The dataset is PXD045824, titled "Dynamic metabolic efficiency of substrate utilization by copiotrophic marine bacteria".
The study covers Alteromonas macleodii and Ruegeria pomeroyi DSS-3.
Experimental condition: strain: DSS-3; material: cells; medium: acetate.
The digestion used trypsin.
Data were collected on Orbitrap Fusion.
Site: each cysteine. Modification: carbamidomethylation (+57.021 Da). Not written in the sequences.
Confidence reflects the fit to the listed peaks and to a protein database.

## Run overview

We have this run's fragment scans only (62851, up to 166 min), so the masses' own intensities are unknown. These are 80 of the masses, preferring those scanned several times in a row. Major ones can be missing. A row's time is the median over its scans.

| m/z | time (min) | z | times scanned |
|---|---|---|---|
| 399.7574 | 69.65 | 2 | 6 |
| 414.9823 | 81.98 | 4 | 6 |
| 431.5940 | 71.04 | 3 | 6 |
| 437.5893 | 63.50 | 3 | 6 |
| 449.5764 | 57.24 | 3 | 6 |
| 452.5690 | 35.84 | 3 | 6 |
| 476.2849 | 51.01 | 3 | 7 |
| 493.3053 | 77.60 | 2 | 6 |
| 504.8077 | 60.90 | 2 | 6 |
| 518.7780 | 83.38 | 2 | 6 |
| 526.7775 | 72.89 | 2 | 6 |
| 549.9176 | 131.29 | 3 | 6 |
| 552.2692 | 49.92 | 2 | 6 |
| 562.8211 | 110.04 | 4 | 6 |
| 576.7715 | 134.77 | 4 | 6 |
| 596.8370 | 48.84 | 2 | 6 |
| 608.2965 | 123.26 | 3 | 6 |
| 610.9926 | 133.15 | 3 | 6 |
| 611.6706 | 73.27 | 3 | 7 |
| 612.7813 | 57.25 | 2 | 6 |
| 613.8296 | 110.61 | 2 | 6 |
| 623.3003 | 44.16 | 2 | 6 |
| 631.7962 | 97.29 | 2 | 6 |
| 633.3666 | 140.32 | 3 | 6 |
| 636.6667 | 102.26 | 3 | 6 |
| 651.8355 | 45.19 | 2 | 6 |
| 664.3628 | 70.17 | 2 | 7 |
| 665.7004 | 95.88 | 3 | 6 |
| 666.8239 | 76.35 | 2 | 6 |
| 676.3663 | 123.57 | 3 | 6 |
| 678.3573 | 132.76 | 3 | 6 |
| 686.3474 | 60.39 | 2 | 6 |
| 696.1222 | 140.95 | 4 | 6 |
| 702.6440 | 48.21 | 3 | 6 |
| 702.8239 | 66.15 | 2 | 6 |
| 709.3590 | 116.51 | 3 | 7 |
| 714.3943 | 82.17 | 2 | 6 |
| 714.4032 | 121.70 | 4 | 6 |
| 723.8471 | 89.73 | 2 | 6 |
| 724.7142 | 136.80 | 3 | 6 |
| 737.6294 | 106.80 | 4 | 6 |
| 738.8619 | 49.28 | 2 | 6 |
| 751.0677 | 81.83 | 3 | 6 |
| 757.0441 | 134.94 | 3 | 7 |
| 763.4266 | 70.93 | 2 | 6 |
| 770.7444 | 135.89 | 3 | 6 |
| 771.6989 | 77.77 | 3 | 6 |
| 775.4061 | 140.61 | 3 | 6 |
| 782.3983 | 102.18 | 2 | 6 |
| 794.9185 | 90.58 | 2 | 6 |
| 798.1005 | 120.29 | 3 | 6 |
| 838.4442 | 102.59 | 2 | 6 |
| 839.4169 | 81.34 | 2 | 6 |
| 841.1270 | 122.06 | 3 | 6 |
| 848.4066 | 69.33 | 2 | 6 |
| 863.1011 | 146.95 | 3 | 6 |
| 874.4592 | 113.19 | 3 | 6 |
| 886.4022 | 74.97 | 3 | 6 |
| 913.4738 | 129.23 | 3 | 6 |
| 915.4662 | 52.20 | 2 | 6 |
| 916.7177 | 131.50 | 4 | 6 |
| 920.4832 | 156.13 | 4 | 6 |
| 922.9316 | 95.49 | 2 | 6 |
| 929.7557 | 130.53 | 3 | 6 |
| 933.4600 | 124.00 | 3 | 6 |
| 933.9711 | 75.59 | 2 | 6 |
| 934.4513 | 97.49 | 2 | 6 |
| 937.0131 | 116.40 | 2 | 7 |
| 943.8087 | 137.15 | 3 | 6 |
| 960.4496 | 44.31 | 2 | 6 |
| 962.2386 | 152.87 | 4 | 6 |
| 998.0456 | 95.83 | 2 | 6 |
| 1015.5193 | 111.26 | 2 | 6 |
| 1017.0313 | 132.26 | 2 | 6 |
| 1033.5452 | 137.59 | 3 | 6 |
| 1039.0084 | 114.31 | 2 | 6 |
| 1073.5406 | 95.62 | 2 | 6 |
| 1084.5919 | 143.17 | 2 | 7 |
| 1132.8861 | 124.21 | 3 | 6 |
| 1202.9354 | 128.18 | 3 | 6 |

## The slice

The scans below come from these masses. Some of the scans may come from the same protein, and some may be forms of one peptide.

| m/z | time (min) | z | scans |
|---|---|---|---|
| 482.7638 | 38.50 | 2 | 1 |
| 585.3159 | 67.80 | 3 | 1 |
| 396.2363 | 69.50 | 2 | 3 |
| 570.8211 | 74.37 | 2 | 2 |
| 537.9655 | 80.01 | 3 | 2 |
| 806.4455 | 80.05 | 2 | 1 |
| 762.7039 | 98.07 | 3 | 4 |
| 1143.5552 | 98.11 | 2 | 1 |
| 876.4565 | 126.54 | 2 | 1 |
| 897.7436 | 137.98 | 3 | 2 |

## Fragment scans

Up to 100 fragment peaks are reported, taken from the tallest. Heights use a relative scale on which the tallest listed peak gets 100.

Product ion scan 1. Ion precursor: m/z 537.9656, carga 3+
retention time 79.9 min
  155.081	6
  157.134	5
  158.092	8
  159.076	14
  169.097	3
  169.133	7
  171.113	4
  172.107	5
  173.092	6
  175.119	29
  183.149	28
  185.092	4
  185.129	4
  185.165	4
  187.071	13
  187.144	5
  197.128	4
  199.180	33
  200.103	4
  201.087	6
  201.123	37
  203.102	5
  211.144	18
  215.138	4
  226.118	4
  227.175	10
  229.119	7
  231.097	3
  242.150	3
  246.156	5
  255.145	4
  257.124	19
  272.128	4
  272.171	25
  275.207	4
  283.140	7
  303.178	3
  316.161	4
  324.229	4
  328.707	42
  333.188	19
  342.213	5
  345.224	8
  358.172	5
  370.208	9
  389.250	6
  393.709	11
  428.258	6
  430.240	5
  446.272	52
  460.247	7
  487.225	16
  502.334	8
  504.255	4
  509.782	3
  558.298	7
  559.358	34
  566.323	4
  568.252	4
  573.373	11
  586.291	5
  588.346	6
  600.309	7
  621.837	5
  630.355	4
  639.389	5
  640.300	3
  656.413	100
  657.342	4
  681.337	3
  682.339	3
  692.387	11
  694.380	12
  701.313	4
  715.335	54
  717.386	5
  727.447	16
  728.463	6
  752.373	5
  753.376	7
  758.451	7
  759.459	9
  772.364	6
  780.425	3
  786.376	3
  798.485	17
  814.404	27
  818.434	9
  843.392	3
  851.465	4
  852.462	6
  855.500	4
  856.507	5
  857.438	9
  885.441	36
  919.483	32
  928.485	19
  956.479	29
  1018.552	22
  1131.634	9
Possible peptides: {"DISRQDVAAPLLSAR": "99%"}
Source protein: DUF306 domain-containing protein (SPO2951, Q5LP97)
Annotated peaks:
175.119 → y1
246.156 → y2
333.188 → y3
446.272 → y4
559.358 → y5
656.413 → y6
328.707 → y6²⁺
727.447 → y7
798.485 → y8
692.387 → y13²⁺
229.119 → b2
600.309 → b5
715.335 → b6
358.172 → b6²⁺
814.404 → b7
885.441 → b8
956.479 → b9
158.092 → y1-NH3
316.161 → y3-NH3
428.258 → y4-H2O
639.389 → y6-NH3
201.123 → a2
928.485 → a9
159.076 → int. SA
169.097 → int. AP
171.113 → int. VA
183.149 → int. PL-CO
211.144 → int. PL
242.150 → int. VAA
324.229 → int. PLL
487.225 → int. SRQD
Probably co-isolated: LLGAQLVTTEKDAVR, 3+, precursor 538.65. Ions: b2 227.175, y3 345.224, y5 588.346, y6 717.386, y7 818.434, y8 919.483, y9 1018.552, y10 1131.634

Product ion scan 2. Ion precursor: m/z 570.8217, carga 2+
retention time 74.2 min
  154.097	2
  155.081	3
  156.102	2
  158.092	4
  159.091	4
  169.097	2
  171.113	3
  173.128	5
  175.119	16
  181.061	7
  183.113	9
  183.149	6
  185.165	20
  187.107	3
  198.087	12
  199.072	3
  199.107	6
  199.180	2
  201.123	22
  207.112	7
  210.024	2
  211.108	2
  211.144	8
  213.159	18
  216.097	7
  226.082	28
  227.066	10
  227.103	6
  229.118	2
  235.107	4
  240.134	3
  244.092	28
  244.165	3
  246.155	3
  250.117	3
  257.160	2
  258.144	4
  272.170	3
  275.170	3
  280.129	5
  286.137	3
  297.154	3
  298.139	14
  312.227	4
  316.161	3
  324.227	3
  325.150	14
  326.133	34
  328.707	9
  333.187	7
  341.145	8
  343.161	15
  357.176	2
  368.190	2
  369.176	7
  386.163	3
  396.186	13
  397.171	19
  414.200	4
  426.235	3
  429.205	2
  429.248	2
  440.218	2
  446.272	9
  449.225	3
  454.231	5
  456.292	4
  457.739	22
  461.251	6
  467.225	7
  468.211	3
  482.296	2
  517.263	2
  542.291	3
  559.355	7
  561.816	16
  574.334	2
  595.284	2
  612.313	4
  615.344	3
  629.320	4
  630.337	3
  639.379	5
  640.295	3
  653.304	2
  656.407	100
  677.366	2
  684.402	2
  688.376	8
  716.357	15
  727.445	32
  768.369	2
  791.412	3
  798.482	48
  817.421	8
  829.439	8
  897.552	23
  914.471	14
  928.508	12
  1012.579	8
Against scan 1, this peptide measures about 471.25 Da lighter. Recurring here: scan 1's y2, y3, y4, y5, y6, y6²⁺, y7 and y8. Shifted by that mass: that scan's b6 to 244.092 (b2 here), b7 to 343.161 (b3 here), b8 to 414.200 (b4 here).
Possible peptides: {"QDVAAPLLSAR": "99%"}
Source protein: DUF306 domain-containing protein (SPO2951, Q5LP97)
Annotated peaks:
175.119 → y1
246.155 → y2
333.187 → y3
446.272 → y4
559.355 → y5
656.407 → y6
328.707 → y6²⁺
727.445 → y7
798.482 → y8
897.552 → y9
1012.579 → y10
244.092 → b2
343.161 → b3
414.200 → b4
158.092 → y1-NH3
316.161 → y3-NH3
429.248 → y4-NH3
639.379 → y6-NH3
226.082 → b2-H2O
227.066 → b2-NH3
325.150 → b3-H2O
326.133 → b3-NH3
396.186 → b4-H2O
397.171 → b4-NH3
467.225 → b5-H2O
468.211 → b5-NH3
677.366 → b7-H2O
216.097 → a2
561.816 → parent-H2O²⁺
169.097 → int. AP
171.113 → int. VA
173.128 → int. LS-CO
183.113 → int. LS-H2O
183.149 → int. PL-CO
201.123 → int. LS
211.144 → int. PL
240.134 → int. AAP
286.137 → int. DVA
324.227 → int. PLL
357.176 → int. DVAA
482.296 → int. PLLSA
Probably co-isolated: EVPENLWQK, 2+, precursor 571.80. Ions: b2 229.118, y2 275.170, y3 461.251, y4 574.334, y5 688.376, y6 817.421, y7 914.471

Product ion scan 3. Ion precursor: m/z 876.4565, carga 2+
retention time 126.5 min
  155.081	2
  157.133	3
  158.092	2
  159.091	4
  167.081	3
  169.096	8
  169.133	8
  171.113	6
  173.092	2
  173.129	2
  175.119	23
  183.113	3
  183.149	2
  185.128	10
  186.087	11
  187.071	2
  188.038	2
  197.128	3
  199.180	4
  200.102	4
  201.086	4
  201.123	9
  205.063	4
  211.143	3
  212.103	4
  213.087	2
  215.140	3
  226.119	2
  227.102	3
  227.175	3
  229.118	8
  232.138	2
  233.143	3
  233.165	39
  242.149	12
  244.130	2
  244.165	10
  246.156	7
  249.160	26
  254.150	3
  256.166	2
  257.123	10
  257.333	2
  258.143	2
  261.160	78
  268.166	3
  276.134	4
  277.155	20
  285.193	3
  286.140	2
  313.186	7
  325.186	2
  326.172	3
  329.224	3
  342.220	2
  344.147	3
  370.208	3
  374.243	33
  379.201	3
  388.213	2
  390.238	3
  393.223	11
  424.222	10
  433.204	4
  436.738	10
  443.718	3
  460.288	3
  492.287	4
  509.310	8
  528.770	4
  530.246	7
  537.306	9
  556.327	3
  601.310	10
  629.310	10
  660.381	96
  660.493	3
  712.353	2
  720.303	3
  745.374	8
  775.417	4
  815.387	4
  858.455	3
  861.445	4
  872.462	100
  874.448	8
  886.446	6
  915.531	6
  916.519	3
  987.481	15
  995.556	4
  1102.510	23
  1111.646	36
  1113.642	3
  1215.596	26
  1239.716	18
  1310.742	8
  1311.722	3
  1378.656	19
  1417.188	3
Possible peptides: {"LFLYLDDPDPAVFAR": "99%"}
Source protein: Glycosyl transferase, group 2 family protein (SPO1444, Q5LTH0)
Annotated peaks:
175.119 → y1
246.156 → y2
393.223 → y3
492.287 → y4
660.381 → y6
775.417 → y7
388.213 → y7²⁺
872.462 → y8
436.738 → y8²⁺
987.481 → y9
1102.510 → y10
1215.596 → y11
1378.656 → y12
261.160 → b2
374.243 → b3
537.306 → b4
158.092 → y1-NH3
379.201 → y7-H2O²⁺
233.165 → a2
509.310 → a4
169.096 → int. PA
171.113 → int. AV
201.123 → int. LD-CO
213.087 → int. DP
229.118 → int. LD
249.160 → int. LY-CO
268.166 → int. PAV
277.155 → int. LY
344.147 → int. LDD
390.238 → int. LYL
424.222 → int. FLY

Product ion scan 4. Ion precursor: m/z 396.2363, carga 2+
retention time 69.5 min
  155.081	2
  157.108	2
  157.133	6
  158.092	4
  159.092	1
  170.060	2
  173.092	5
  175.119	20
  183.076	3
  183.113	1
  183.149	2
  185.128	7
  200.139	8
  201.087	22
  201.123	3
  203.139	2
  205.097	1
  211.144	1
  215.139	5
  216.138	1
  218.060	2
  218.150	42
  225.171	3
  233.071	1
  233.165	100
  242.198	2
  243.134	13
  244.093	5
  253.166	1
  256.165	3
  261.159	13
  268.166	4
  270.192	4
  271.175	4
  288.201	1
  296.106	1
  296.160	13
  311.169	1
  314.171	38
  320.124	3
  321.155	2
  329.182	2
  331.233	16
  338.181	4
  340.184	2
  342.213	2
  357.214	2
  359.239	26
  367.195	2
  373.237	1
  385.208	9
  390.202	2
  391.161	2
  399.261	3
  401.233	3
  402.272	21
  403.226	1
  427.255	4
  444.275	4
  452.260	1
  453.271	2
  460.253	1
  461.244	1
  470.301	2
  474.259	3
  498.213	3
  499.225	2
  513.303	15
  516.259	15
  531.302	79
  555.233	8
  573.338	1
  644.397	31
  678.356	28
Possible peptides: {"FLEALAK": "95%"}
Source protein: DUF306 domain-containing protein (SPO2951, Q5LP97)
Annotated peaks:
218.150 → y2
331.233 → y3
402.272 → y4
644.397 → y6
261.159 → b2
390.202 → b3
461.244 → b4
200.139 → y2-H2O
201.123 → y2-NH3
513.303 → y5-H2O
233.165 → a2
256.165 → int. ALA
296.160 → int. LEA-H2O
314.171 → int. LEA
385.208 → int. EALA
427.255 → int. LEAL

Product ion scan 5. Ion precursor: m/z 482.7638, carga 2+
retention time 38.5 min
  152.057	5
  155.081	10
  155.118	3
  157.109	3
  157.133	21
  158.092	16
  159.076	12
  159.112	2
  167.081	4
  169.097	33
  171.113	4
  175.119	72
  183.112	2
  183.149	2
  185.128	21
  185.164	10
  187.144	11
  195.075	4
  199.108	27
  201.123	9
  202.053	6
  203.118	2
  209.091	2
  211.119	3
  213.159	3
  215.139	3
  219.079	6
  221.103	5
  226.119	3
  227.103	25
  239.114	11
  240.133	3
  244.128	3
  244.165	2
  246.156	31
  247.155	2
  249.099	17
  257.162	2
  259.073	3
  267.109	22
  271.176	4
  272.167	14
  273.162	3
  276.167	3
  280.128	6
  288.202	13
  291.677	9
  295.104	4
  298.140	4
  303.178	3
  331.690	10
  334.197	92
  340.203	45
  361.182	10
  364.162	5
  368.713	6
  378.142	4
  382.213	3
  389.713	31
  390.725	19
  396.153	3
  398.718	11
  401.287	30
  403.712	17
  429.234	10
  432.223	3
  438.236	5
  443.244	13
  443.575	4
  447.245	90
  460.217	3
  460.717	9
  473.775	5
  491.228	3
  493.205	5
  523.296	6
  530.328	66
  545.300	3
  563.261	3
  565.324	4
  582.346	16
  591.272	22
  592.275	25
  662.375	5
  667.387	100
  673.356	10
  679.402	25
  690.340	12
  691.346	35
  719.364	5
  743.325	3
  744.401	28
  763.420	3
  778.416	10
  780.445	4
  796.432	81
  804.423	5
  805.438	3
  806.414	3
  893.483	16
Possible peptides: {"APEHEILR": "99%"}
Source protein: Glycosyl transferase, group 2 family protein (SPO1444, Q5LTH0)
Annotated peaks:
175.119 → y1
288.202 → y2
401.287 → y3
530.328 → y4
667.387 → y5
334.197 → y5²⁺
796.432 → y6
398.718 → y6²⁺
893.483 → y7
447.245 → y7²⁺
169.097 → b2
298.140 → b3
157.109 → y1-H2O
158.092 → y1-NH3
271.176 → y2-NH3
778.416 → y6-H2O
389.713 → y6-H2O²⁺
438.236 → y7-H2O²⁺
280.128 → b3-H2O
199.108 → int. PE-CO
209.091 → int. PE-H2O
227.103 → int. PE
239.114 → int. EH-CO
249.099 → int. EH-H2O
267.109 → int. EH
364.162 → int. PEH
378.142 → int. EHE-H2O
396.153 → int. EHE
493.205 → int. PEHE

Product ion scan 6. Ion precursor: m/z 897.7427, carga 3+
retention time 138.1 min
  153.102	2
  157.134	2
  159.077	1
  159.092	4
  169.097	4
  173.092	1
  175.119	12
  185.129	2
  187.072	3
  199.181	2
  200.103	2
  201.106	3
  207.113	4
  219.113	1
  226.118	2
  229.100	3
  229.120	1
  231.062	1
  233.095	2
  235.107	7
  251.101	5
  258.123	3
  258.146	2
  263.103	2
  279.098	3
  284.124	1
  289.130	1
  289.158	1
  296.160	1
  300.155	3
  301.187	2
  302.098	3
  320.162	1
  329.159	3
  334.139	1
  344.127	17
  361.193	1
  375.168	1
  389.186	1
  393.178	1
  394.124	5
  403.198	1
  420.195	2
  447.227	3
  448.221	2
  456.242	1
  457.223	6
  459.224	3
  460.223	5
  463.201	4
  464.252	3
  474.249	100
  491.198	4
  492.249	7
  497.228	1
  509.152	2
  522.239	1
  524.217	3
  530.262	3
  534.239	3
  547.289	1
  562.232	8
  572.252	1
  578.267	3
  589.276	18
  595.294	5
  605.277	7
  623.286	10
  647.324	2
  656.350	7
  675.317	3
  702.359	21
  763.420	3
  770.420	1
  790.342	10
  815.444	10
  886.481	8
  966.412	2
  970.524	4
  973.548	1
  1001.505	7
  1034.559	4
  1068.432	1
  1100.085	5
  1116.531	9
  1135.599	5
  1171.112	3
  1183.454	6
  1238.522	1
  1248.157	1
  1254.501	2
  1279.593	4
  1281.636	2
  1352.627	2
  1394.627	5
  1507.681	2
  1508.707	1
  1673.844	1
Possible peptides: {"YAMTGVPMDFALDYDDALIDPAMR": "99%"}
Source protein: DUF306 domain-containing protein (SPO2951, Q5LP97)
Annotated peaks:
175.119 → y1
474.249 → y4
589.276 → y5
702.359 → y6
815.444 → y7
886.481 → y8
1001.505 → y9
1116.531 → y10
1279.593 → y11
1394.627 → y12
235.107 → b2
524.217 → b5
623.286 → b6
966.412 → b9
289.130 → y2-NH3
456.242 → y4-H2O
457.223 → y4-NH3
572.252 → y5-NH3
492.249 → y9-H2O²⁺
605.277 → b6-H2O
207.113 → a2
595.294 → a6
157.134 → int. AL-CO
159.077 → int. TG
169.097 → int. PA
185.129 → int. AL
187.072 → int. DA
201.106 → int. PM-CO
219.113 → int. FA
229.100 → int. PM
229.120 → int. LD
231.062 → int. DD
233.095 → int. MT
251.101 → int. DY-CO
258.146 → int. TGV
263.103 → int. DF
279.098 → int. DY
284.124 → int. DPA
300.155 → int. ALD
302.098 → int. DDA
334.139 → int. DFA
344.127 → int. PMD
389.186 → int. MTGV
394.124 → int. DYD
447.227 → int. DFAL
491.198 → int. PMDF
509.152 → int. DYDD
562.232 → int. PMDFA
675.317 → int. PMDFAL

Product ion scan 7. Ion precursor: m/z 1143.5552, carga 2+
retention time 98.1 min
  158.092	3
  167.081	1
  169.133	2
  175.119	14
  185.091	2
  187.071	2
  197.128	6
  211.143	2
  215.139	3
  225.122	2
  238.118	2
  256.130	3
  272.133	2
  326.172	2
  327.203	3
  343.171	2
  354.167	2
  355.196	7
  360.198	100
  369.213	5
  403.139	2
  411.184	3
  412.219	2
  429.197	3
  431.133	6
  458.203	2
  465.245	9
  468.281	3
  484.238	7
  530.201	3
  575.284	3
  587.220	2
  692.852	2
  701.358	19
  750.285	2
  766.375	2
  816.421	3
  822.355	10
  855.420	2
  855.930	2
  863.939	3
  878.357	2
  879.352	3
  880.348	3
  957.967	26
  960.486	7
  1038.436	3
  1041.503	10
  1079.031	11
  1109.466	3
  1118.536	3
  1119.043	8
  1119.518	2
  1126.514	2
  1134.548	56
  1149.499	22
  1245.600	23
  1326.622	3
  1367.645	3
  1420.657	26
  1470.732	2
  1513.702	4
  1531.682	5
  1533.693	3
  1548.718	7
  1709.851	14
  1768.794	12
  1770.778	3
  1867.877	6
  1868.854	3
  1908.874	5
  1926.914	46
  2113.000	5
Possible peptides: {"EIEGMPVERPGMPGIAFDAGGR": "90%"}
Source protein: DUF306 domain-containing protein (SPO2951, Q5LP97)
Annotated peaks:
175.119 → y1
360.198 → y4
960.486 → y10
1245.600 → y13
701.358 → y14²⁺
863.939 → y17²⁺
957.967 → y19²⁺
1079.031 → y21²⁺
429.197 → b4
1041.503 → b9
1326.622 → b12
1926.914 → b18
158.092 → y1-NH3
272.133 → y3-NH3
343.171 → y4-NH3
458.203 → y5-NH3
1709.851 → y17-NH3
855.420 → y17-NH3²⁺
225.122 → b2-H2O
354.167 → b3-H2O
411.184 → b4-H2O
215.139 → a2
1134.548 → parent-H2O²⁺
169.133 → int. PV-CO
187.071 → int. EG
197.128 → int. PV
326.172 → int. PVE

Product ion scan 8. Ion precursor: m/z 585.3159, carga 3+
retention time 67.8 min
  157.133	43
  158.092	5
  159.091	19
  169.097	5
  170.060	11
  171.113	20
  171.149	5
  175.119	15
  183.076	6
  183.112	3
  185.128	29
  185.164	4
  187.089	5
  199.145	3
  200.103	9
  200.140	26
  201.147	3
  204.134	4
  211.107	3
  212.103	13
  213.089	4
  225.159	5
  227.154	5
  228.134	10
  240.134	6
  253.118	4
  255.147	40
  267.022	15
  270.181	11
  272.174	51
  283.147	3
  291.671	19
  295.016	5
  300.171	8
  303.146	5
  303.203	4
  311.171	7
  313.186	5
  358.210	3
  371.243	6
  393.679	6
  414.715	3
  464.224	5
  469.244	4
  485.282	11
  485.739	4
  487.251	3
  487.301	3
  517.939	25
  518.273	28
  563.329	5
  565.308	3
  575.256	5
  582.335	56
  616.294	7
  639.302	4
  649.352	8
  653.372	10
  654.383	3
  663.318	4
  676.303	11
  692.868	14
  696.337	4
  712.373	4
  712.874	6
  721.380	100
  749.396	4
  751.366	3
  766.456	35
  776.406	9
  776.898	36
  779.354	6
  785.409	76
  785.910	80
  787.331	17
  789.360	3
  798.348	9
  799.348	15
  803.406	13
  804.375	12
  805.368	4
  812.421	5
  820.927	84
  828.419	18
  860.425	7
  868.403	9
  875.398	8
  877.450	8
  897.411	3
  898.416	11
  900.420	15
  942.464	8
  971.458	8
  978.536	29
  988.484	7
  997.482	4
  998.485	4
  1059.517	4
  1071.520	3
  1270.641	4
Possible peptides: {"IAQGSYRPDLAPNVPR": "99%"}
Source protein: Glycosyl transferase, group 2 family protein (SPO1444, Q5LTH0)
Annotated peaks:
175.119 → y1
272.174 → y2
371.243 → y3
485.282 → y4
582.335 → y5
291.671 → y5²⁺
653.372 → y6
766.456 → y7
978.536 → y9
649.352 → y11²⁺
692.868 → y12²⁺
721.380 → y13²⁺
785.409 → y14²⁺
820.927 → y15²⁺
185.128 → b2
313.186 → b3
776.406 → b7
988.484 → b9
158.092 → y1-NH3
255.147 → y2-NH3
565.308 → y5-NH3
712.373 → y13-H2O²⁺
776.898 → y14-NH3²⁺
812.421 → y15-NH3²⁺
971.458 → b9-NH3
485.739 → b9-H2O²⁺
157.133 → a2
169.097 → int. AP
200.103 → int. AQ
212.103 → int. PN
213.089 → int. PD
311.171 → int. PNV
464.224 → int. GSYR
712.874 → y13-H2O²⁺+i
785.910 → y14²⁺+i

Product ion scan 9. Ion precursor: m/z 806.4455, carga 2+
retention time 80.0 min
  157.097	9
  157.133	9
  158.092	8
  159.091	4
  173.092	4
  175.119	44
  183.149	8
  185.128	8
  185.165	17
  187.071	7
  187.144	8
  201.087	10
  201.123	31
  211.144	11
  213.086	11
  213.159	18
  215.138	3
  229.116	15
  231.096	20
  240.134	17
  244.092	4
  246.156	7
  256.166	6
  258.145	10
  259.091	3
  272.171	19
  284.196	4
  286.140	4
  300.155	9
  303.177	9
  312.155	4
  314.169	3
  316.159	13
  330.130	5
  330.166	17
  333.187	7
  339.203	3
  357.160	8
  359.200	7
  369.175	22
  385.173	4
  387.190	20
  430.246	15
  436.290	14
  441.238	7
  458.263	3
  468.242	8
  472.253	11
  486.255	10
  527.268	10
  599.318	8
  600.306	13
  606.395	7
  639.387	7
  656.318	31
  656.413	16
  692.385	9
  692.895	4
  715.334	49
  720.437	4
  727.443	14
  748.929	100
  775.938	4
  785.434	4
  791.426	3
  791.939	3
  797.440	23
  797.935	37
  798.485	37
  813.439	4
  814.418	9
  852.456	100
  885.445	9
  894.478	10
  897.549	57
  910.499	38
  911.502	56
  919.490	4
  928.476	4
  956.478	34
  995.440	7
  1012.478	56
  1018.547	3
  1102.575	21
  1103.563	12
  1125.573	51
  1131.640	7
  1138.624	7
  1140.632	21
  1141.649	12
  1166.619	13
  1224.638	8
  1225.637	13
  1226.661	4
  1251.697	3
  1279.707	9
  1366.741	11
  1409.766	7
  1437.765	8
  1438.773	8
The same neutral mass as scan 1, at another charge and at about the same time. Recurring here: scan 1's b9, y1, y2, y3, y6, y7, y8 and y13²⁺.
Possible peptides: {"DISRQDVAAPLLSAR": "99%"}
Source protein: DUF306 domain-containing protein (SPO2951, Q5LP97)
Annotated peaks:
175.119 → y1
246.156 → y2
333.187 → y3
656.413 → y6
727.443 → y7
798.485 → y8
897.549 → y9
1140.632 → y11
692.385 → y13²⁺
748.929 → y14²⁺
229.116 → b2
472.253 → b4
600.306 → b5
715.334 → b6
814.418 → b7
885.445 → b8
956.478 → b9
527.268 → b10²⁺
1166.619 → b11
1279.707 → b12
1366.741 → b13
1437.765 → b14
158.092 → y1-NH3
316.159 → y3-NH3
639.387 → y6-NH3
201.123 → a2
928.476 → a9
1138.624 → a11
1251.697 → a12
1409.766 → a14
797.440 → parent-H2O²⁺
797.935 → parent-NH3²⁺
183.149 → int. PL-CO
211.144 → int. PL
240.134 → int. AAP
244.092 → int. QD
286.140 → int. DVA
339.203 → int. VAAP
1438.773 → b14+i

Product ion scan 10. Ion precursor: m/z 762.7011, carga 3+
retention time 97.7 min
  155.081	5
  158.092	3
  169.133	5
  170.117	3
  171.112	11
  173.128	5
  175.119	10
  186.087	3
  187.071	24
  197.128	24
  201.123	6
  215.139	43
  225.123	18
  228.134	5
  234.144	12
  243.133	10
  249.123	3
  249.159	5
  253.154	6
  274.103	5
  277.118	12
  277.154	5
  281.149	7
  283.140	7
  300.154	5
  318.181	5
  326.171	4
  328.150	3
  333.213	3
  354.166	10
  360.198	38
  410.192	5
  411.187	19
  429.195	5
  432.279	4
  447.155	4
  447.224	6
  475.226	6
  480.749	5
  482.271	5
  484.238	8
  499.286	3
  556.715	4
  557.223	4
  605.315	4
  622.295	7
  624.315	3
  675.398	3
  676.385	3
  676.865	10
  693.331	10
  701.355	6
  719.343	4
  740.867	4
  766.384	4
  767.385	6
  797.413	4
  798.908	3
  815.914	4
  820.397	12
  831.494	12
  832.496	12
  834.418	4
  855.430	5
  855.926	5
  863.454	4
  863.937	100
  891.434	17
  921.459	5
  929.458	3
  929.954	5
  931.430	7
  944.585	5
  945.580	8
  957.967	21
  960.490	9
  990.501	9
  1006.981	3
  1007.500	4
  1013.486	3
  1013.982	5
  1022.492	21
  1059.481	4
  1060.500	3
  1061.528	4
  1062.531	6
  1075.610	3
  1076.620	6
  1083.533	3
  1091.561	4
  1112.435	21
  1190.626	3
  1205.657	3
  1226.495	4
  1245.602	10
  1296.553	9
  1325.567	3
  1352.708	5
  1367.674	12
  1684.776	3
The same neutral mass as scan 7, in a different charge state and at about the same time. The peaks in common include scan 7's b4, y1, y4, y10, y13, y14²⁺, y17²⁺ and y19²⁺.
Possible peptides: {"EIEGMPVERPGMPGIAFDAGGR": "99%"}
Source protein: DUF306 domain-containing protein (SPO2951, Q5LP97)
Annotated peaks:
175.119 → y1
360.198 → y4
475.226 → y5
622.295 → y6
693.331 → y7
960.490 → y10
480.749 → y10²⁺
1245.602 → y13
701.355 → y14²⁺
863.937 → y17²⁺
929.458 → y18²⁺
957.967 → y19²⁺
1022.492 → y20²⁺
243.133 → b2
429.195 → b4
158.092 → y1-NH3
855.430 → y17-NH3²⁺
1013.486 → y20-H2O²⁺
1013.982 → y20-NH3²⁺
225.123 → b2-H2O
354.166 → b3-H2O
411.187 → b4-H2O
215.139 → a2
155.081 → int. PG
169.133 → int. PV-CO
186.087 → int. AGG
187.071 → int. EG
197.128 → int. PV
300.154 → int. IEG
326.171 → int. PVE
482.271 → int. PVER
855.926 → y17-NH3²⁺+i
929.954 → y18²⁺+i
Probably co-isolated: AVFEMLGVKDVVSK, 2+, precursor 761.42. Ions: b2 171.112, y2 234.144, b3 318.181, y3 333.213, y4 432.279, b4 447.224, y8 831.494, y10 1075.610

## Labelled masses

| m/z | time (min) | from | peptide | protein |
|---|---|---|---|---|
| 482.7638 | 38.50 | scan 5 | APEHEILR | Glycosyl transferase, group 2 family protein (Q5LTH0) |
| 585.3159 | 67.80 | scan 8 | IAQGSYRPDLAPNVPR | Glycosyl transferase, group 2 family protein (Q5LTH0) |
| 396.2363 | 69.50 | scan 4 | FLEALAK | DUF306 domain-containing protein (Q5LP97) |
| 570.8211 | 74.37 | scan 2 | QDVAAPLLSAR | DUF306 domain-containing protein (Q5LP97) |
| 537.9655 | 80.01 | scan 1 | DISRQDVAAPLLSAR | DUF306 domain-containing protein (Q5LP97) |
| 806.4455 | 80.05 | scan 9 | DISRQDVAAPLLSAR | DUF306 domain-containing protein (Q5LP97) |
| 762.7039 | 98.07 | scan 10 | EIEGMPVERPGMPGIAFDAGGR | DUF306 domain-containing protein (Q5LP97) |
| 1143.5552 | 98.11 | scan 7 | EIEGMPVERPGMPGIAFDAGGR | DUF306 domain-containing protein (Q5LP97) |
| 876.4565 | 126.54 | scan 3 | LFLYLDDPDPAVFAR | Glycosyl transferase, group 2 family protein (Q5LTH0) |
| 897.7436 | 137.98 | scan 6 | YAMTGVPMDFALDYDDALIDPAMR | DUF306 domain-containing protein (Q5LP97) |

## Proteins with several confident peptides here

- Scans 1, 2, 4, 6, 7, 9 and 10: 5 peptides of DUF306 domain-containing protein (SPO2951, Q5LP97). These scans cover residues 65-79, 81-104, 159-180 and 225-231 of its 259 residues.
- Scans 3, 5 and 8: 3 peptides of Glycosyl transferase, group 2 family protein (SPO1444, Q5LTH0). These scans cover residues 27-34, 47-61 and 243-258 of its 322 residues.